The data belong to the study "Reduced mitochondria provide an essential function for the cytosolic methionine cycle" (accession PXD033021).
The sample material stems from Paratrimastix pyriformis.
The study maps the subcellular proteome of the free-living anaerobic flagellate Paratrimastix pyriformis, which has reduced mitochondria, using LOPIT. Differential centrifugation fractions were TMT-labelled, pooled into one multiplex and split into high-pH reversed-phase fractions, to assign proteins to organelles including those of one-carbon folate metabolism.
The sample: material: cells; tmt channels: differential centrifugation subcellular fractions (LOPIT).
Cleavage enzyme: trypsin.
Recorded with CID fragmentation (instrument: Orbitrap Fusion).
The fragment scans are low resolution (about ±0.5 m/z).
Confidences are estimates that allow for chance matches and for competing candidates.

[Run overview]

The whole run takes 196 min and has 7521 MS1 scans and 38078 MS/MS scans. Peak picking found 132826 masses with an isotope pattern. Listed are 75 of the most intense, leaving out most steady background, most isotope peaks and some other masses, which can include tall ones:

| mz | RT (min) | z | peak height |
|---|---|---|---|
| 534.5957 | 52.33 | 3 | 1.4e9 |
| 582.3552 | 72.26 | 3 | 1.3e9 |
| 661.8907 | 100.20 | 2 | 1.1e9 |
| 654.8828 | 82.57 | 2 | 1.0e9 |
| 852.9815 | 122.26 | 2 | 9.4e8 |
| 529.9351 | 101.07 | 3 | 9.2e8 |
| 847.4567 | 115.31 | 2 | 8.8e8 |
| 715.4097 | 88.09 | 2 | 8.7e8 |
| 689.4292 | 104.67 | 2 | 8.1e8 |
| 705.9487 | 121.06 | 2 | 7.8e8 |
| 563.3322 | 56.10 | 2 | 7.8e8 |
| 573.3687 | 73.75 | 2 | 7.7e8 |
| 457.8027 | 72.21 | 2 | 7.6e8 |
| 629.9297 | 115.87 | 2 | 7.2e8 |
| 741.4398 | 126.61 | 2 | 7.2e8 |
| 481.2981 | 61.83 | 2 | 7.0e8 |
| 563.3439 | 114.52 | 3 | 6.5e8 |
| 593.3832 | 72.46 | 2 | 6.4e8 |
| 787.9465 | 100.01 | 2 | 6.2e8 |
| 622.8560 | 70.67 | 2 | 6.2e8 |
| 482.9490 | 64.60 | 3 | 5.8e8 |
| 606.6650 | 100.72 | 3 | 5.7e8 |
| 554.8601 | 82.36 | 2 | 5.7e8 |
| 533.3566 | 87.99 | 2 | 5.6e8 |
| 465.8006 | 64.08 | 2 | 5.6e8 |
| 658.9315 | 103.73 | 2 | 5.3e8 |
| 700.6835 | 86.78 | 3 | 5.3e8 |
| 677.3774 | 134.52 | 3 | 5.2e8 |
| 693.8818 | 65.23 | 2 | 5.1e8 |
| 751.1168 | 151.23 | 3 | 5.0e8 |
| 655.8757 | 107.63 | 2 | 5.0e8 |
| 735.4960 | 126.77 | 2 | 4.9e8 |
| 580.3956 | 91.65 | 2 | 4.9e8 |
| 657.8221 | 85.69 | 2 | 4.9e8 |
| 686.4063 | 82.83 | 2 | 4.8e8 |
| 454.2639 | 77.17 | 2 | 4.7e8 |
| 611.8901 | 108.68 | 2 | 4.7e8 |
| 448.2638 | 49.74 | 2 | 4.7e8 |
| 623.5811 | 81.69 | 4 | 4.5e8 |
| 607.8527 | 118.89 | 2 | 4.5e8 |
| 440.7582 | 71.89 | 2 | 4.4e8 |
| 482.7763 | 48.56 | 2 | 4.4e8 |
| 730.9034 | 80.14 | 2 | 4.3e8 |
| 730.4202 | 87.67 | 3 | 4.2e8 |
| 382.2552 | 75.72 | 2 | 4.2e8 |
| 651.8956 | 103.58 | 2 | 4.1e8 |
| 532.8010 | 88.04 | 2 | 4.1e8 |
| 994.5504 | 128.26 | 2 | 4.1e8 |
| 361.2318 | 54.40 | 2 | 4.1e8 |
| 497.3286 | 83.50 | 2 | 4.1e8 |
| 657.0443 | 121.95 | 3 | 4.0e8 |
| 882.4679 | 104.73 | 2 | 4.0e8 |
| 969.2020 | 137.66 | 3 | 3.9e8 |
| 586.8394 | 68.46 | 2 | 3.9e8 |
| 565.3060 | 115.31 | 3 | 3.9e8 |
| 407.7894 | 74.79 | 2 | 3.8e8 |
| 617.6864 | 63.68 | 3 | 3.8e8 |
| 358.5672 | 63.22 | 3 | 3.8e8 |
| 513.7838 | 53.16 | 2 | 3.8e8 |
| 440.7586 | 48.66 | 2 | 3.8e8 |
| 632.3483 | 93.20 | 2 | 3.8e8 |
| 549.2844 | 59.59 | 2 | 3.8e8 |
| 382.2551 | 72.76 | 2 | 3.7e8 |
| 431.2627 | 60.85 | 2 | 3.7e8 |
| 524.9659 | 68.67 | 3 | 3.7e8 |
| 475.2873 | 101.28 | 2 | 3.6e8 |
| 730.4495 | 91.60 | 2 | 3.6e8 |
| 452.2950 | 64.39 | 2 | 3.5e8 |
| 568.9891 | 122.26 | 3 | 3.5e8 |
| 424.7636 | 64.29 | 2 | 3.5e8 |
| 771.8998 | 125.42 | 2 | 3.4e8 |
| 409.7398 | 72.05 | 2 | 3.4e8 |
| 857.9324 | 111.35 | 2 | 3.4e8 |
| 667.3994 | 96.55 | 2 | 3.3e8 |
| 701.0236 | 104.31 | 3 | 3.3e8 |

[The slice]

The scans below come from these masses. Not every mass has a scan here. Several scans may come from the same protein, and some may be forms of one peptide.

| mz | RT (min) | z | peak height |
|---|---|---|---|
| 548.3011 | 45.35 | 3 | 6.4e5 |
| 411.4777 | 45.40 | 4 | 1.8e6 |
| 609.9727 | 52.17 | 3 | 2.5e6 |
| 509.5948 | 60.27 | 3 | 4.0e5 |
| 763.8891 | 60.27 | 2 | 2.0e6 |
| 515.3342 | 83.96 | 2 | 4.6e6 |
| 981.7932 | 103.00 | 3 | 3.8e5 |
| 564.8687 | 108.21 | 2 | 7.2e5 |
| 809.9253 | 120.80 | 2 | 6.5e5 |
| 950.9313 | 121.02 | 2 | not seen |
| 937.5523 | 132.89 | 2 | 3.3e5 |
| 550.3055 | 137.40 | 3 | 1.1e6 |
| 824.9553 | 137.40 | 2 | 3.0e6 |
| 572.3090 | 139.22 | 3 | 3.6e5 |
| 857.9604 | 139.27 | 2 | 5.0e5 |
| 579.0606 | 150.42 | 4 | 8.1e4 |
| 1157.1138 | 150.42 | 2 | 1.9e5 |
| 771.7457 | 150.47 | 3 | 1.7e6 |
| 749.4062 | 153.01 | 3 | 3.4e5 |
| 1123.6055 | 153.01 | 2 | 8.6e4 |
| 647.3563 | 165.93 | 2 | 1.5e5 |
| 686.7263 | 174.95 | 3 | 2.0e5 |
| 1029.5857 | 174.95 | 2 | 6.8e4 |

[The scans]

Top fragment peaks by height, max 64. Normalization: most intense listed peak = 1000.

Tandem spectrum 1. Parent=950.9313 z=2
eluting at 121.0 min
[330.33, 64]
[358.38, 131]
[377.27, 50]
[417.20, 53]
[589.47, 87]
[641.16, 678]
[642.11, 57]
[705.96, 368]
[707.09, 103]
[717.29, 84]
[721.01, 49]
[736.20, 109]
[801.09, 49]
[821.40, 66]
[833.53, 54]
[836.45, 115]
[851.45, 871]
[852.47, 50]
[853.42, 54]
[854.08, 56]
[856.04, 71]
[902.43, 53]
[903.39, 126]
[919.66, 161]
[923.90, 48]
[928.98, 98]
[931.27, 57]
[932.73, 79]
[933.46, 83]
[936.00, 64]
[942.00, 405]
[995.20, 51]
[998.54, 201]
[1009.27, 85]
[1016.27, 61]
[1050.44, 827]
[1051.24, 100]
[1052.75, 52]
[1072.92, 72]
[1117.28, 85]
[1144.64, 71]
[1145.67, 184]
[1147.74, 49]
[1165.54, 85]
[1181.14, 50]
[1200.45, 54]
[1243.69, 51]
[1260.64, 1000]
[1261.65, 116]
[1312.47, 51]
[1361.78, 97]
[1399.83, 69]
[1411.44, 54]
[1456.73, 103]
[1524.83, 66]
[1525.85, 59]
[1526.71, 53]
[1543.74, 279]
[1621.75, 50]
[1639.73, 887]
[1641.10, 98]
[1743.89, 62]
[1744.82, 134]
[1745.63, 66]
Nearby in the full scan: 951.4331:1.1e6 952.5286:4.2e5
Matched peaks:
mz,ion
377.27,y3+ +DSR
641.16,y5+ +TY
903.39,y7+ +FD
1050.44,y8+ +F
1165.54,y9+ +D
1312.47,y10+ +F
1399.83,y11+ +S
1456.73,y12+ +G
1543.74,y13+ +S
358.38,b1+ +[+229.1629]-Q
589.47,b4+ +SGS
736.20,b5+ +F
851.45,b6+ +D
998.54,b7+ +F
1145.67,b8+ +F
1260.64,b9+ +D
1361.78,b10+ +T
1524.83,b11+ +Y
1639.73,b12+ +D
833.53,b6-H2O+
1243.69,b9-NH3+
1621.75,b12-H2O+
330.33,a1+
417.20,a2+
942.00,p-H2O++
642.11,y5+ isotope
852.47,b6+ isotope
1051.24,y8+ isotope
1261.65,b9+ isotope
1525.85,b11+ isotope
Potential peptides:
1) [+229.1629]-QSGSFDFFDTYDSR (99%)
Protein: F-box domain-containing protein (PAPYR_3798, A0ABQ8ULK2)

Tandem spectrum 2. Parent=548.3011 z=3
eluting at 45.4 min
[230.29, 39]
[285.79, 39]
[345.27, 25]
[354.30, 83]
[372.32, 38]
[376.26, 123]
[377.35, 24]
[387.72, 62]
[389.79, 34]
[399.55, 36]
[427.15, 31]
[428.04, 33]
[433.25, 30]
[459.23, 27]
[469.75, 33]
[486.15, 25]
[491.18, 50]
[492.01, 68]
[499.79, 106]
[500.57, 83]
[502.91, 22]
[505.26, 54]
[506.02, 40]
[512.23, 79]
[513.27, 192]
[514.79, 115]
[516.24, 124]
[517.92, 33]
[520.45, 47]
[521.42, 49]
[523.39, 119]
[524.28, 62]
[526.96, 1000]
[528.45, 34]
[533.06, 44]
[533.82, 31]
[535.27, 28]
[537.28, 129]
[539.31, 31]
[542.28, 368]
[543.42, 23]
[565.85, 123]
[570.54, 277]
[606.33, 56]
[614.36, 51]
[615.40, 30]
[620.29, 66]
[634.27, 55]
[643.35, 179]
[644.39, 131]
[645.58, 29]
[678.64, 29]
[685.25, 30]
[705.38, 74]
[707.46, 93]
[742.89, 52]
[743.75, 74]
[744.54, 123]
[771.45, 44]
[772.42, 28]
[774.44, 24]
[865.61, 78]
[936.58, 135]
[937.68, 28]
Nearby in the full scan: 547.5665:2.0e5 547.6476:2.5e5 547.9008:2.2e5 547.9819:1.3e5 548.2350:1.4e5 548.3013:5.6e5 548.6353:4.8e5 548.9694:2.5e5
Matched peaks:
mz,ion
376.26,y1+ +K[+229.1629]
513.27,y2+ +H
570.54,y3+ +G
707.46,y4+ +H
354.30,y4++
389.79,y5++ +A
469.75,y6++ +C[+57.0215]
459.23,b3+ +[+229.1629]-GTA
606.33,b4+ +F
705.38,b5+ +V
865.61,b6+ +C[+57.0215]
936.58,b7+ +A
537.28,b8++ +H
565.85,b9++ +G
542.28,p-H2O+++
377.35,y1+ isotope
937.68,b7+ isotope
Potential peptides:
1) [+229.1629]-GTAFVC[+57.0215]AHGHK[+229.1629] (99%)
Protein: F-box domain-containing protein (PAPYR_3798, A0ABQ8ULK2)

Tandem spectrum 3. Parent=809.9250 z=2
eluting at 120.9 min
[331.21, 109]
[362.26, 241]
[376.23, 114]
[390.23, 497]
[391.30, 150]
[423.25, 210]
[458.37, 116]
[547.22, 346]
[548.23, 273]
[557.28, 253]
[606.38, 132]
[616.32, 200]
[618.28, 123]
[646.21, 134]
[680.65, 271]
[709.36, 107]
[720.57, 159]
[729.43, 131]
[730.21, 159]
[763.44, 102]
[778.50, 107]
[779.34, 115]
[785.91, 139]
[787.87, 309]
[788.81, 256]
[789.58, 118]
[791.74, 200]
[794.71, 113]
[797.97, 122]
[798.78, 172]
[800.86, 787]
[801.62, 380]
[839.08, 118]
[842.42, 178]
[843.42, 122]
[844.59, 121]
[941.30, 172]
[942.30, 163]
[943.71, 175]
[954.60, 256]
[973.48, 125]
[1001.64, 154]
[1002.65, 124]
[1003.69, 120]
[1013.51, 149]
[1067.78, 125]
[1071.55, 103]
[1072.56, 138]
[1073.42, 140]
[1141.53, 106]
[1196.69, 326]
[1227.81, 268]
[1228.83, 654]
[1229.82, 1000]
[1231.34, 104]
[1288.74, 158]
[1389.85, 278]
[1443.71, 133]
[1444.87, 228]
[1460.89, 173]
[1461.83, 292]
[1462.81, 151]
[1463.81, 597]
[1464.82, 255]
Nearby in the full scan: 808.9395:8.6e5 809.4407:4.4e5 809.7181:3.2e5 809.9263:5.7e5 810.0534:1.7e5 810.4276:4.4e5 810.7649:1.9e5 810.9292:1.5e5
Matched peaks:
mz,ion
423.25,y3+ +TFR
1013.51,y8+
1141.53,y9+ +Q
1288.74,y10+ +F
331.21,b1+ +[+229.1629]-T
606.38,b3+ +FQ
720.57,b4+ +N
954.60,b6+ +SF
1067.78,b7+ +L
1196.69,b8+ +E
1444.87,b10+ +TF
800.86,p-H2O++
Potential peptides:
1) [+229.1629]-TFQNSFLETFR (95%)
Protein: Serine/threonine-protein kinase TOR (PAPYR_2437, A0ABQ8USE4)

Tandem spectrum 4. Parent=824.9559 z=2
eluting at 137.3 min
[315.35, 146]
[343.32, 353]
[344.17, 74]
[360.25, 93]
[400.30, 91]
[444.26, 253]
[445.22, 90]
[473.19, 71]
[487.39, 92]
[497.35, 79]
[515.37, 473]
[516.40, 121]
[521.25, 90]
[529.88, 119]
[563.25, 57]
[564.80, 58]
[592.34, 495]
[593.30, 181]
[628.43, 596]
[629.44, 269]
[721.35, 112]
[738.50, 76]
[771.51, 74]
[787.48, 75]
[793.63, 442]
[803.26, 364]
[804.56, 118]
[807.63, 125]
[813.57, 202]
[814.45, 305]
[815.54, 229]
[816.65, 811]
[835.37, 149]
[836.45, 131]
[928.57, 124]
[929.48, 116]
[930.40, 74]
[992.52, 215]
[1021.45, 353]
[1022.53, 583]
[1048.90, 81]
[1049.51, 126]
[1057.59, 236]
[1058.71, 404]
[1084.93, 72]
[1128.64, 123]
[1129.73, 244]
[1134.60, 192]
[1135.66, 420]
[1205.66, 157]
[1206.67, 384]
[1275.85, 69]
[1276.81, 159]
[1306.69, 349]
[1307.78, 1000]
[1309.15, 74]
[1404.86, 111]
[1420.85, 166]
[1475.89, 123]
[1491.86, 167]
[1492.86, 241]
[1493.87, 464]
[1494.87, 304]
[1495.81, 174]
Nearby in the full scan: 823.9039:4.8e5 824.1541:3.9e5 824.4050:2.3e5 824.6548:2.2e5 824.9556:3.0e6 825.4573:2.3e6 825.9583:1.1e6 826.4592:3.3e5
Matched peaks:
mz,ion
521.25,y4+
592.34,y5+ +A
721.35,y6+ +E
835.37,y7+ +N
1021.45,y8+ +W
1134.60,y9+ +L
1205.66,y10+ +A
1306.69,y11+ +T
343.32,b1+ +[+229.1629]-L
444.26,b2+ +T
515.37,b3+ +A
628.43,b4+ +L
814.45,b5+ +W
928.57,b6+ +N
1057.59,b7+ +E
1128.64,b8+ +A
1275.85,b9+ +F
497.35,b3-H2O+
315.35,a1+
487.39,a3+
445.22,b2+ isotope
516.40,b3+ isotope
593.30,y5+ isotope
629.44,b4+ isotope
Potential peptides:
1) [+229.1629]-LTALWNEAFQAR (99%)
Protein: F-box domain-containing protein (PAPYR_3798, A0ABQ8ULK2)

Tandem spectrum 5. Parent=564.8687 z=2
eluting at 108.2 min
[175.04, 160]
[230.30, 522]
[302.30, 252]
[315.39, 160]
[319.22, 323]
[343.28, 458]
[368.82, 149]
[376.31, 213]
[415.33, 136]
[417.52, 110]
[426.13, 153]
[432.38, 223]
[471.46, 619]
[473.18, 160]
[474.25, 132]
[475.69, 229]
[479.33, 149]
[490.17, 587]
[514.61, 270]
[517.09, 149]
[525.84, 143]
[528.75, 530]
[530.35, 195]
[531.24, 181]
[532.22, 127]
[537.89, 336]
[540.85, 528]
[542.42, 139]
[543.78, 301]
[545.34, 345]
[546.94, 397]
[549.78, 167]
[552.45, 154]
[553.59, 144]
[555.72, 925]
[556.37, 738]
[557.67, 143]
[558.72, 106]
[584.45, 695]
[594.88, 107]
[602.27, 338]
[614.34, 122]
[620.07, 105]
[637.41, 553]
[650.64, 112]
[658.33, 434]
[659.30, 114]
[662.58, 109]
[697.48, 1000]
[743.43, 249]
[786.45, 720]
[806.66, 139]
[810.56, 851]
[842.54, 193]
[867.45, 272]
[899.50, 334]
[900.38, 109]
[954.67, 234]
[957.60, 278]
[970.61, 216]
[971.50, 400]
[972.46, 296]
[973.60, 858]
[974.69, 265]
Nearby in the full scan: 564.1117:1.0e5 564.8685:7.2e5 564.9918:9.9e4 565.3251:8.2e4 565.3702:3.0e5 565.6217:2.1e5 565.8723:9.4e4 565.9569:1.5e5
Matched peaks:
mz,ion
175.04,y1+ +R
319.22,y3+ +GS
432.38,y4+ +I
545.34,y5+ +L
658.33,y6+ +I
786.45,y7+ +Q
343.28,b1+ +[+229.1629]-L
471.46,b2+ +Q
584.45,b3+ +I
697.48,b4+ +L
810.56,b5+ +I
867.45,b6+ +G
954.67,b7+ +S
555.72,p-H2O++
659.30,y6+ isotope
Potential peptides:
1) [+229.1629]-LQILIGSR (99%)
Protein: Serine/threonine-protein kinase TOR (PAPYR_2437, A0ABQ8USE4)

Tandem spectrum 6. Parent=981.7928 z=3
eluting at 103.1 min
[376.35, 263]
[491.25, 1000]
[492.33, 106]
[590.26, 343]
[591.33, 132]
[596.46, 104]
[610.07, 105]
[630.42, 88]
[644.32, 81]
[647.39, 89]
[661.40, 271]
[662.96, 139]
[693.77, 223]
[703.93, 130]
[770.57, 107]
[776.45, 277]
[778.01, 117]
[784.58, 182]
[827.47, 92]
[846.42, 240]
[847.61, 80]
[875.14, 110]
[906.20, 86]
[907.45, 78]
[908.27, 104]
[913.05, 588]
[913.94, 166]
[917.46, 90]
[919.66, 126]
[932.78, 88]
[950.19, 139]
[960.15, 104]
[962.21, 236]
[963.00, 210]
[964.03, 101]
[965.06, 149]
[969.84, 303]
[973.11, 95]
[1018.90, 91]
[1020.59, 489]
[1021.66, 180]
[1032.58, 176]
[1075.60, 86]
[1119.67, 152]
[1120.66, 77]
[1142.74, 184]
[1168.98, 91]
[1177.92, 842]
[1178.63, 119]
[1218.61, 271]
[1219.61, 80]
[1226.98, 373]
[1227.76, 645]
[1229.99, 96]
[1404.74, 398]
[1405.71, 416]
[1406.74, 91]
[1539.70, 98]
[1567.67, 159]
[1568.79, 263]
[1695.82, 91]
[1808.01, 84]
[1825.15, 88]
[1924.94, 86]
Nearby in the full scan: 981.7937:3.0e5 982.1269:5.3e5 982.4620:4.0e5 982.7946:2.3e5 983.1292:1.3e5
Matched peaks:
mz,ion
376.35,y1+ +K[+229.1629]
491.25,y2+ +D
590.26,y3+ +V
661.40,y4+ +A
776.45,y5+ +D
1020.59,y7+ +DE
1119.67,y8+ +V
1539.70,y11+ +YQE
770.57,y11++
1142.74,y19++
846.42,b6+
1032.58,b8+ +GE
1218.61,b10+ +GE
1404.74,b12+ +SV
1567.67,b13+ +Y
784.58,b13++
1695.82,b14+ +Q
913.05,b15++ +E
1177.92,b20++
1226.98,b21++ +V
693.77,b12-H2O++
1075.60,b18-H2O++
644.32,b11-H2O++ or y4-NH3+
492.33,y2+ isotope
591.33,y3+ isotope
847.61,b6+ isotope
1021.66,y7+ isotope
1120.66,y8+ isotope
1219.61,b10+ isotope
1405.71,b12+ isotope
Potential peptides:
1) [+229.1629]-TAEEGEGEGESVYQEVDEDAVDK[+229.1629] (99%)
Protein: La-related protein 1 (PAPYR_2051, A0ABQ8UXJ6)

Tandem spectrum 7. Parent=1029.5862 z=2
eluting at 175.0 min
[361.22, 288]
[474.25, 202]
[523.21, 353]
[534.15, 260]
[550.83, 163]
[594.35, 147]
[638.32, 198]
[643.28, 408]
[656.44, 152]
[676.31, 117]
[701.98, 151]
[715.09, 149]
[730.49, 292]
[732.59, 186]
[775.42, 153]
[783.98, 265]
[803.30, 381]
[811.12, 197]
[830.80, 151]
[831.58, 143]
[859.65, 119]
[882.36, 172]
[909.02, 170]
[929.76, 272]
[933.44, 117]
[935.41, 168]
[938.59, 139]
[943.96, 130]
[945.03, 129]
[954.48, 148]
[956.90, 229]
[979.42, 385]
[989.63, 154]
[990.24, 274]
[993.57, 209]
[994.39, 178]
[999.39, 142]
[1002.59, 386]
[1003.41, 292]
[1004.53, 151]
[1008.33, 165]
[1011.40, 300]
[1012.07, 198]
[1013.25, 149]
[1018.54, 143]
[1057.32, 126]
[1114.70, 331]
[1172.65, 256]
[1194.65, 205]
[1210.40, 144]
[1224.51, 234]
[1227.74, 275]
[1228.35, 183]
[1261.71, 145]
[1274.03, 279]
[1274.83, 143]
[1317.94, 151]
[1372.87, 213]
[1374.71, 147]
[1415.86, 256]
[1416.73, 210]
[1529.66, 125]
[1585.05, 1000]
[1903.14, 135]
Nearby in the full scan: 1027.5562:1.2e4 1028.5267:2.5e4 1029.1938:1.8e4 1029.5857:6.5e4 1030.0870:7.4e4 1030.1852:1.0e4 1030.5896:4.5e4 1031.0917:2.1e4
Matched peaks:
mz,ion
643.28,y7+
1114.70,y11+
1227.74,y12+ +L
1374.71,y13+ +F
1585.05,y15+ +PL
361.22,b1+ +[+229.1629]-M
474.25,b2+ +L
1415.86,b10+
656.44,a4+
1416.73,b10+ isotope
Potential peptides:
1) [+229.1629]-MLPLFLNELDLGAVGAR (90%)
Protein: SCY1 protein kinase (PAPYR_95, A0ABQ8UYN6)

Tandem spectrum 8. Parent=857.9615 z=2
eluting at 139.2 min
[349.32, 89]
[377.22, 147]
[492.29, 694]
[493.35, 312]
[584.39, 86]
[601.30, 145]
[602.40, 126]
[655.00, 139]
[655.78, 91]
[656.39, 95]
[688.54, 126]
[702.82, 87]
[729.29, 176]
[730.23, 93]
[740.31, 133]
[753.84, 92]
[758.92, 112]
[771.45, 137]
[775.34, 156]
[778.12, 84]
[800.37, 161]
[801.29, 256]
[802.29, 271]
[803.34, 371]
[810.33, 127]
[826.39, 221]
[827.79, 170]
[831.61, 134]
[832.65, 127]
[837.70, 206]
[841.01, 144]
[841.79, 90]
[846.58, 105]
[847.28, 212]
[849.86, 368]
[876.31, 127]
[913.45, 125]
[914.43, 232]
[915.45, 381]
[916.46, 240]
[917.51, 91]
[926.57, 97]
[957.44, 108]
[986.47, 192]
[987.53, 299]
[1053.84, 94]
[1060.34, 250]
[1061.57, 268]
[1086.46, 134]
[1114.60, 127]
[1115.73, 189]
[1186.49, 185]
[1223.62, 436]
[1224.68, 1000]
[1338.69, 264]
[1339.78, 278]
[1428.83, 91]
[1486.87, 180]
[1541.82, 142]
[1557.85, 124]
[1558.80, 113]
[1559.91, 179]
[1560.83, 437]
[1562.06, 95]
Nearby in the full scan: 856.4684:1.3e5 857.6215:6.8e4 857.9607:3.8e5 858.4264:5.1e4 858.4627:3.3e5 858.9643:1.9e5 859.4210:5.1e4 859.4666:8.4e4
Matched peaks:
mz,ion
601.30,y5+
729.29,y6+ +Q
800.37,y7+ +A
913.45,y8+ +L
1223.62,y10+ +YF
1338.69,y11+ +D
377.22,b1+ +[+229.1629]-F
492.29,b2+ +D
802.29,b4+ +YF
915.45,b5+ +L
986.47,b6+ +A
1114.60,b7+ +Q
349.32,a1+
849.86,p-NH3++
493.35,b2+ isotope
730.23,y6+ isotope
916.46,b5+ isotope
1339.78,y11+ isotope
Potential peptides:
1) [+229.1629]-FDYFLAQAQNLR (99%)
Protein: Serine/threonine-protein kinase TOR (PAPYR_2437, A0ABQ8USE4)

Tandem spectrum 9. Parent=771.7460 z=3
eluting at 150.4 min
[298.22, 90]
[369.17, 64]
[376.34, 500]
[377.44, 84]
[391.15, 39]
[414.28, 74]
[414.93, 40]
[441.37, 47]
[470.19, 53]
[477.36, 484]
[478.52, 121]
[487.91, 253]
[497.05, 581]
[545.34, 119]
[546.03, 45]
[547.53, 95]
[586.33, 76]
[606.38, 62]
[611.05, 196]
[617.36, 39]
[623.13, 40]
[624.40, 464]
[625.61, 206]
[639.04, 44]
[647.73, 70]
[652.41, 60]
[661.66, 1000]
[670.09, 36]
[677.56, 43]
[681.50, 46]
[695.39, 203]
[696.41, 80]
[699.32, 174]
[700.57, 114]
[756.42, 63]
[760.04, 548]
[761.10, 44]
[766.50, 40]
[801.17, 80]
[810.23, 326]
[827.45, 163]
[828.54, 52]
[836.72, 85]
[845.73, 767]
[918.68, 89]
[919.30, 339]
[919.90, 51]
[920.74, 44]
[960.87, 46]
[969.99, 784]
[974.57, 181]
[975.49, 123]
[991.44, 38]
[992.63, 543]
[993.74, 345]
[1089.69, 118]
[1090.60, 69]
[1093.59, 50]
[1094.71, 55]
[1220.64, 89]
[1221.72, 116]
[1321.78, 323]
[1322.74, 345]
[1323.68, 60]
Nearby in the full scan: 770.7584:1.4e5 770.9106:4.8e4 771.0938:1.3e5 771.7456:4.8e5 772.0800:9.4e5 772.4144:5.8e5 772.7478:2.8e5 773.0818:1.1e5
Matched peaks:
mz,ion
376.34,y1+ +K[+229.1629]
477.36,y2+ +T
624.40,y3+ +F
695.39,y4+ +A
766.50,y5+ +A
992.63,y7+ +PE
497.05,y7++
1093.59,y8+ +T
547.53,y8++
586.33,b4+
699.32,b5+ +I
756.42,b6+ +G
827.45,b7+ +A
974.57,b8+ +F
1089.69,b9+ +D
545.34,b9++
1220.64,b10+ +M
611.05,b10++
1321.78,b11+ +T
661.66,b11++
810.23,b14++ +PEA
845.73,b15++ +A
919.30,b16++ +F
606.38,y3-H2O+
681.50,b5-H2O+
652.41,b11-H2O++
836.72,b15-H2O++
487.91,b8++ or y7-H2O++
377.44,y1+ isotope
478.52,y2+ isotope
696.41,y4+ isotope
828.54,b7+ isotope
975.49,b8+ isotope
993.74,y7+ isotope
1090.60,b9+ isotope
Potential peptides:
1) [+229.1629]-DAGLIGAFDMTPEAAFTK[+229.1629] (99%)
Protein: asparaginase (PAPYR_931, A0ABQ8UV37)

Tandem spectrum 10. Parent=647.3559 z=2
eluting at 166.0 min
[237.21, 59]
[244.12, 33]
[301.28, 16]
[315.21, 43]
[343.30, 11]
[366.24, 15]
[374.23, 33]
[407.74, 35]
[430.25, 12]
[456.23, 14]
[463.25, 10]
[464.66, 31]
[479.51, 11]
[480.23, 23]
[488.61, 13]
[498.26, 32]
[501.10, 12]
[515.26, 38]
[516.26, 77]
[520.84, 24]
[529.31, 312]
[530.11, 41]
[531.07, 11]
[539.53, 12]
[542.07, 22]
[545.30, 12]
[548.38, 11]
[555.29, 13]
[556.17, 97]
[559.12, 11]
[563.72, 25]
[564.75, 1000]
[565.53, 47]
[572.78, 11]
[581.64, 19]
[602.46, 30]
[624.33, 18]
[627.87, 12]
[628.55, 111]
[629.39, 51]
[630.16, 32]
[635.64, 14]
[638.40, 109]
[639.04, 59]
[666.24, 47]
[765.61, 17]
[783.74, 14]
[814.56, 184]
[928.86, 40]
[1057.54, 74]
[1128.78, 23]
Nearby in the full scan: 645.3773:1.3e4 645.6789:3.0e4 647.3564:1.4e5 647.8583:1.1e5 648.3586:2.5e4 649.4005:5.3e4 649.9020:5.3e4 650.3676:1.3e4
Relative to scan 4, this peptide measures about 355.20 Da lighter. Shared peaks include scan 4's b3+, b4+, b5+, b7+ and b8+. Moved by the same mass: scan 4's y5+ to 237.21 (y2+ here), y7+ to 480.23 (y4+ here), y8+ to 666.24 (y5+ here).
Matched peaks:
mz,ion
237.21,y2+ +AF
480.23,y4+ +NE
666.24,y5+ +W
515.26,b3+ +[+229.1629]-LTA
628.55,b4+ +L
814.56,b5+ +W
1057.54,b7+ +NE
1128.78,b8+ +A
315.21,a1+
638.40,p-H2O++
629.39,b4+ isotope
Potential peptides:
1) [+229.1629]-LTALWNEAF (99%)
Protein: F-box domain-containing protein (PAPYR_3798, A0ABQ8ULK2)

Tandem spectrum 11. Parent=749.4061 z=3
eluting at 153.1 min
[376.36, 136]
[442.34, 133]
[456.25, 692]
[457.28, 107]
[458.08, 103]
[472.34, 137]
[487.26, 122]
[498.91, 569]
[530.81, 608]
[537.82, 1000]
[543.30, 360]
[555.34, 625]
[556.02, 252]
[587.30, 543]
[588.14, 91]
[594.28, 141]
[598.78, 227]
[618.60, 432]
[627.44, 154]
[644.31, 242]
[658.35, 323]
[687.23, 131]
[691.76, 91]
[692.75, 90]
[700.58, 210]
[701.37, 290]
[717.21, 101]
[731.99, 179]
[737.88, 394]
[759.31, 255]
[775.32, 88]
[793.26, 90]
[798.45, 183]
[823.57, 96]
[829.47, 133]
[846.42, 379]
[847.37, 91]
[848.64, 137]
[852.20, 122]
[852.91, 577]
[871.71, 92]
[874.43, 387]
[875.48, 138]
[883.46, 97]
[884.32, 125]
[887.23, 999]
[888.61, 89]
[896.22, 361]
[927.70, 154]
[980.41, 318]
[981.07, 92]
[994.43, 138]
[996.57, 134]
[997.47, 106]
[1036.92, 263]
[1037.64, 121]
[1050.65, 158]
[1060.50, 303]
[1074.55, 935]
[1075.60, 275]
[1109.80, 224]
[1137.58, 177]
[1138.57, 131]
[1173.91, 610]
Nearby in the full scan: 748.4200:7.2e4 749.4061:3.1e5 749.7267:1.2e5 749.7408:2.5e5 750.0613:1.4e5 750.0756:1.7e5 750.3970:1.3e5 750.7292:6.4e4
Matched peaks:
mz,ion
456.25,y4+
543.30,y5+ +S
644.31,y6+ +T
759.31,y7+ +D
846.42,y8+ +S
1137.58,y11+ +SGF
472.34,b2+ +[+229.1629]-EI
658.35,b3+ +W
883.46,b5+ +PQ
996.57,b6+ +L
627.44,b9++ +ISG
701.37,b10++ +F
852.91,b13++ +SDT
896.22,b14++ +S
980.41,b16++ +PA
618.60,b9-H2O++
457.28,y4+ isotope
847.37,y8+ isotope
997.47,b6+ isotope
1138.57,y11+ isotope
Potential peptides:
1) [+229.1629]-EIWPQLISGFSDTSPALR (99%)
Protein: SCY1 protein kinase (PAPYR_95, A0ABQ8UYN6)

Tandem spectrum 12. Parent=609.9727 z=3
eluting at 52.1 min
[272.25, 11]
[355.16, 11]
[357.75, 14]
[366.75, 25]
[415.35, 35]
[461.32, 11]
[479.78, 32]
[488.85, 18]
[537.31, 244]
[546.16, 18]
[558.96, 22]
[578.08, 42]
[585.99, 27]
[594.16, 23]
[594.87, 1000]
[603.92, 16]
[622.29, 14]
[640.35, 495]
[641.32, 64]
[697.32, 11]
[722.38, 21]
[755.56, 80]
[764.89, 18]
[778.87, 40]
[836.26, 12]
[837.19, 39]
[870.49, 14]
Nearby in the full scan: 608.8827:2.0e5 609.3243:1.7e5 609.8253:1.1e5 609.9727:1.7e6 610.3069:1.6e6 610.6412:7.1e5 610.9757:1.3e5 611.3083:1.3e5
Matched peaks:
mz,ion
640.35,y6+
755.56,y7+ +D
870.49,y8+ +D
415.35,b6++
479.78,b7++ +E
537.31,b8++ +D
594.87,b9++ +D
722.38,b12++ +PTG
778.87,b13++ +L
585.99,b9-H2O++
641.32,y6+ isotope
Potential peptides:
1) [+229.1629]-SSGPRDEDDPTGLPR (99%)
Protein: La-related protein 1 (PAPYR_2051, A0ABQ8UXJ6)

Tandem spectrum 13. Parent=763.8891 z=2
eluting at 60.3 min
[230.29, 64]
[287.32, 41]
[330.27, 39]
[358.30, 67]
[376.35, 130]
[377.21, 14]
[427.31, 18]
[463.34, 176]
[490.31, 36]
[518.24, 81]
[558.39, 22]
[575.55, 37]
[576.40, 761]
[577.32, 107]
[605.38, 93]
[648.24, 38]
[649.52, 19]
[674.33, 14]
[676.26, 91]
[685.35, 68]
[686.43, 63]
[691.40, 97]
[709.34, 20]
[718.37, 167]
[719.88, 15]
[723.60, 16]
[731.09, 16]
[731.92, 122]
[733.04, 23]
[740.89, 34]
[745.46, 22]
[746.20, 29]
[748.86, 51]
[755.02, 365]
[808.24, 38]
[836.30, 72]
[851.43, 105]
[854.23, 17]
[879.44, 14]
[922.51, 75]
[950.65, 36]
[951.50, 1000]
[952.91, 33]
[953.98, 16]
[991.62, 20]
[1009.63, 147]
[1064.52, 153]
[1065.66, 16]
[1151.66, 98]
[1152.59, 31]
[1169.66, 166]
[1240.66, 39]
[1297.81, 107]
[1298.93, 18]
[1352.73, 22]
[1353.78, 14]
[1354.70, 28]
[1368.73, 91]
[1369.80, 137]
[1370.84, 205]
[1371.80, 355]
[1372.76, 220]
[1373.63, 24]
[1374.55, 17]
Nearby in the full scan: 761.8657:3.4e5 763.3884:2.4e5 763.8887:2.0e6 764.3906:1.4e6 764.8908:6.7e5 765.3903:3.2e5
Matched peaks:
mz,ion
376.35,y1+ +K[+229.1629]
463.34,y2+ +S
576.40,y3+ +L
691.40,y4+ +D
851.43,y5+ +C[+57.0215]
922.51,y6+ +A
1009.63,y7+ +S
1169.66,y8+ +C[+57.0215]
1240.66,y9+ +A
287.32,b1+ +[+229.1629]-G
518.24,b3+ +AC[+57.0215]
605.38,b4+ +S
676.26,b5+ +A
836.30,b6+ +C[+57.0215]
951.50,b7+ +D
1064.52,b8+ +L
558.39,y3-H2O+
330.27,a2+
490.31,a3+
1151.66,b9+ or y8-H2O+
755.02,p-H2O++
377.21,y1+ isotope
1065.66,b8+ isotope
Potential peptides:
1) [+229.1629]-GAC[+57.0215]SAC[+57.0215]DLSK[+229.1629] (99%)
Protein: Uncharacterized protein (PAPYR_3140, A0ABQ8UNX4)

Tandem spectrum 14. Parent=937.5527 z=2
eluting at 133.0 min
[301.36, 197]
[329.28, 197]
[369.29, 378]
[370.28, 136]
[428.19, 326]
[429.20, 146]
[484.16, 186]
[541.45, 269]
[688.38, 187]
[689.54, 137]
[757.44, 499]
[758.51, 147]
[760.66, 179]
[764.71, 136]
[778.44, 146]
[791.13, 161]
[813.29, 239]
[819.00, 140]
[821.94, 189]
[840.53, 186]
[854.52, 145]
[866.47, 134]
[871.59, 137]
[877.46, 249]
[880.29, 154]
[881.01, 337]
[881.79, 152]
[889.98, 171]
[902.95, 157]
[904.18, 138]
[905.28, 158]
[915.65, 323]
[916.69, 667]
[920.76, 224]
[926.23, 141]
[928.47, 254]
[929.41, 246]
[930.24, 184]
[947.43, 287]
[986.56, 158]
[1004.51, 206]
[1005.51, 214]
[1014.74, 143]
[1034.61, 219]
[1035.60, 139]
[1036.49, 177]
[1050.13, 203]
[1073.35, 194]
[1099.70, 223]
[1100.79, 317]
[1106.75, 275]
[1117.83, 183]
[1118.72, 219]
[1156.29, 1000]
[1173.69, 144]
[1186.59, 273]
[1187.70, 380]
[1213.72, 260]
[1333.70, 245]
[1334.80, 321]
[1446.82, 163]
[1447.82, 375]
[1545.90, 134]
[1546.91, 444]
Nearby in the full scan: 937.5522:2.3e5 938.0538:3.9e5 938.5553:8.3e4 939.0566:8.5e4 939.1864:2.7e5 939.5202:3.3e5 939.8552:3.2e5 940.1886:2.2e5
Matched peaks:
mz,ion
757.44,y7+
1186.59,y11+
1333.70,y12+ +F
1446.82,y13+ +L
1545.90,y14+ +V
329.28,b1+ +[+229.1629]-V
428.19,b2+ +V
541.45,b3+ +L
688.38,b4+ +F
1004.51,b7+ +NTT
986.56,b7-H2O+
1099.70,b8-H2O+
301.36,a1+
928.47,p-H2O++
758.51,y7+ isotope
Potential peptides:
1) [+229.1629]-VVLFNTTIPAATIER (80%)
2) none of these (20%)
Protein: Uncharacterized protein (PAPYR_86, A0ABQ8UVH6), if the peptide is right

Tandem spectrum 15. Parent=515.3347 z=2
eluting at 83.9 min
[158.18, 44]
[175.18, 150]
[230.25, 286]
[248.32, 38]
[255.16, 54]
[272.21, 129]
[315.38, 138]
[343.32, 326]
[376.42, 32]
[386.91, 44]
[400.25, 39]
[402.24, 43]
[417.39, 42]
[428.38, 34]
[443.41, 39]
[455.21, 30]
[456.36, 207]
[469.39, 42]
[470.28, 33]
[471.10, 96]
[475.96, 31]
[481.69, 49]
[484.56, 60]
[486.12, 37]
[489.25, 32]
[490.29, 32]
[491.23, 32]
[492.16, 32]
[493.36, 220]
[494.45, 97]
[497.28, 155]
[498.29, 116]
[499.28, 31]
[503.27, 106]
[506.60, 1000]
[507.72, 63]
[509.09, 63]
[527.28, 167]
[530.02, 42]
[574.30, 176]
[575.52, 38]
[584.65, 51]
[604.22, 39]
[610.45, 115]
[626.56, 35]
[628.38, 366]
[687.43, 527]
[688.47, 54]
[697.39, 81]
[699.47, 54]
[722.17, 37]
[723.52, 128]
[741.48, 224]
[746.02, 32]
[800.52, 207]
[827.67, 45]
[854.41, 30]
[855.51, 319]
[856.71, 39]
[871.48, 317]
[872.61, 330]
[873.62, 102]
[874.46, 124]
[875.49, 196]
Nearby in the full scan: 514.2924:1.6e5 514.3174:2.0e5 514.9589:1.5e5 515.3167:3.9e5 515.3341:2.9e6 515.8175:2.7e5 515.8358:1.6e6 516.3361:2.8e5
Matched peaks:
mz,ion
175.18,y1+ +R
402.24,y3+ +IN
503.27,y4+ +T
574.30,y5+ +A
687.43,y6+ +L
343.32,b1+ +[+229.1629]-L
456.36,b2+ +L
527.28,b3+ +A
628.38,b4+ +T
741.48,b5+ +I
855.51,b6+ +N
610.45,b4-H2O+
723.52,b5-H2O+
315.38,a1+
428.38,a2+
506.60,p-H2O++
688.47,y6+ isotope
Potential peptides:
1) [+229.1629]-LLATINR (99%)
Protein: UDP-N-acetylglucosamine transferase subunit ALG14 (PAPYR_1520, A0ABQ8URT7)

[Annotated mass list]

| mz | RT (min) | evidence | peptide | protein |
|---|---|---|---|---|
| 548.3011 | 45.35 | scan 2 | [+229.1629]-GTAFVC[+57.0215]AHGHK[+229.1629] | F-box domain-containing protein (A0ABQ8ULK2) |
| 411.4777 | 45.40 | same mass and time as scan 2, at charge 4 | [+229.1629]-GTAFVC[+57.0215]AHGHK[+229.1629] | F-box domain-containing protein (A0ABQ8ULK2) |
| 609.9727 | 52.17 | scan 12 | [+229.1629]-SSGPRDEDDPTGLPR | La-related protein 1 (A0ABQ8UXJ6) |
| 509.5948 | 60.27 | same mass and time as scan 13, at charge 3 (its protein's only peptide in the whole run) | [+229.1629]-GAC[+57.0215]SAC[+57.0215]DLSK[+229.1629] | Uncharacterized protein (A0ABQ8UNX4) (rests on one peptide) |
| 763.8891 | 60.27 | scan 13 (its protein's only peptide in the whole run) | [+229.1629]-GAC[+57.0215]SAC[+57.0215]DLSK[+229.1629] | Uncharacterized protein (A0ABQ8UNX4) (rests on one peptide) |
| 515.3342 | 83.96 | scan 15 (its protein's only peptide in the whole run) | [+229.1629]-LLATINR | UDP-N-acetylglucosamine transferase subunit ALG14 (A0ABQ8URT7) (rests on one peptide) |
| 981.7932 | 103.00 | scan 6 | [+229.1629]-TAEEGEGEGESVYQEVDEDAVDK[+229.1629] | La-related protein 1 (A0ABQ8UXJ6) |
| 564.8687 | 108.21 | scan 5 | [+229.1629]-LQILIGSR | Serine/threonine-protein kinase TOR (A0ABQ8USE4) |
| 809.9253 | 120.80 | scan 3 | [+229.1629]-TFQNSFLETFR | Serine/threonine-protein kinase TOR (A0ABQ8USE4) |
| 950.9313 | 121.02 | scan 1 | [+229.1629]-QSGSFDFFDTYDSR | F-box domain-containing protein (A0ABQ8ULK2) |
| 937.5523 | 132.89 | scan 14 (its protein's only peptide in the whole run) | [+229.1629]-VVLFNTTIPAATIER (uncertain) | Uncharacterized protein (A0ABQ8UVH6), if the peptide is right (rests on one peptide) |
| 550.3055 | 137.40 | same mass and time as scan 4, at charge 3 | [+229.1629]-LTALWNEAFQAR | F-box domain-containing protein (A0ABQ8ULK2) |
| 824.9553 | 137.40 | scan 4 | [+229.1629]-LTALWNEAFQAR | F-box domain-containing protein (A0ABQ8ULK2) |
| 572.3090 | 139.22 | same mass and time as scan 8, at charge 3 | [+229.1629]-FDYFLAQAQNLR | Serine/threonine-protein kinase TOR (A0ABQ8USE4) |
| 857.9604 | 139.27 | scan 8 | [+229.1629]-FDYFLAQAQNLR | Serine/threonine-protein kinase TOR (A0ABQ8USE4) |
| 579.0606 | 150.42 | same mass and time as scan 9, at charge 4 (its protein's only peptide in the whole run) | [+229.1629]-DAGLIGAFDMTPEAAFTK[+229.1629] | asparaginase (A0ABQ8UV37) (rests on one peptide) |
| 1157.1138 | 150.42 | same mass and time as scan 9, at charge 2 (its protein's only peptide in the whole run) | [+229.1629]-DAGLIGAFDMTPEAAFTK[+229.1629] | asparaginase (A0ABQ8UV37) (rests on one peptide) |
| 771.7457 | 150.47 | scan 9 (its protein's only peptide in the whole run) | [+229.1629]-DAGLIGAFDMTPEAAFTK[+229.1629] | asparaginase (A0ABQ8UV37) (rests on one peptide) |
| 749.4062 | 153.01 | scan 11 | [+229.1629]-EIWPQLISGFSDTSPALR | SCY1 protein kinase (A0ABQ8UYN6) |
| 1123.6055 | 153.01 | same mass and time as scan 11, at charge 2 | [+229.1629]-EIWPQLISGFSDTSPALR | SCY1 protein kinase (A0ABQ8UYN6) |
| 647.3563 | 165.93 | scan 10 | [+229.1629]-LTALWNEAF | F-box domain-containing protein (A0ABQ8ULK2) |
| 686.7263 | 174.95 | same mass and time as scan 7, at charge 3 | [+229.1629]-MLPLFLNELDLGAVGAR | SCY1 protein kinase (A0ABQ8UYN6) |
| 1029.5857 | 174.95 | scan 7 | [+229.1629]-MLPLFLNELDLGAVGAR | SCY1 protein kinase (A0ABQ8UYN6) |

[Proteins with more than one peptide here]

- Scans 1, 2, 4 and 10: 4 peptides of F-box domain-containing protein (PAPYR_3798, A0ABQ8ULK2). These scans cover residues 63-76, 136-146 and 354-365 of its 445 residues.
- Scans 3, 5 and 8: 3 peptides of Serine/threonine-protein kinase TOR (PAPYR_2437, A0ABQ8USE4). These scans cover residues 215-225, 741-752 and 1821-1828 of its 2046 residues.
- Scans 6 and 12: 2 peptides of La-related protein 1 (PAPYR_2051, A0ABQ8UXJ6). These scans cover residues 743-765 and 1006-1020 of its 1389 residues.
- Scans 7 and 11: 2 peptides of SCY1 protein kinase (PAPYR_95, A0ABQ8UYN6). These scans cover residues 224-240 and 299-316 of its 978 residues.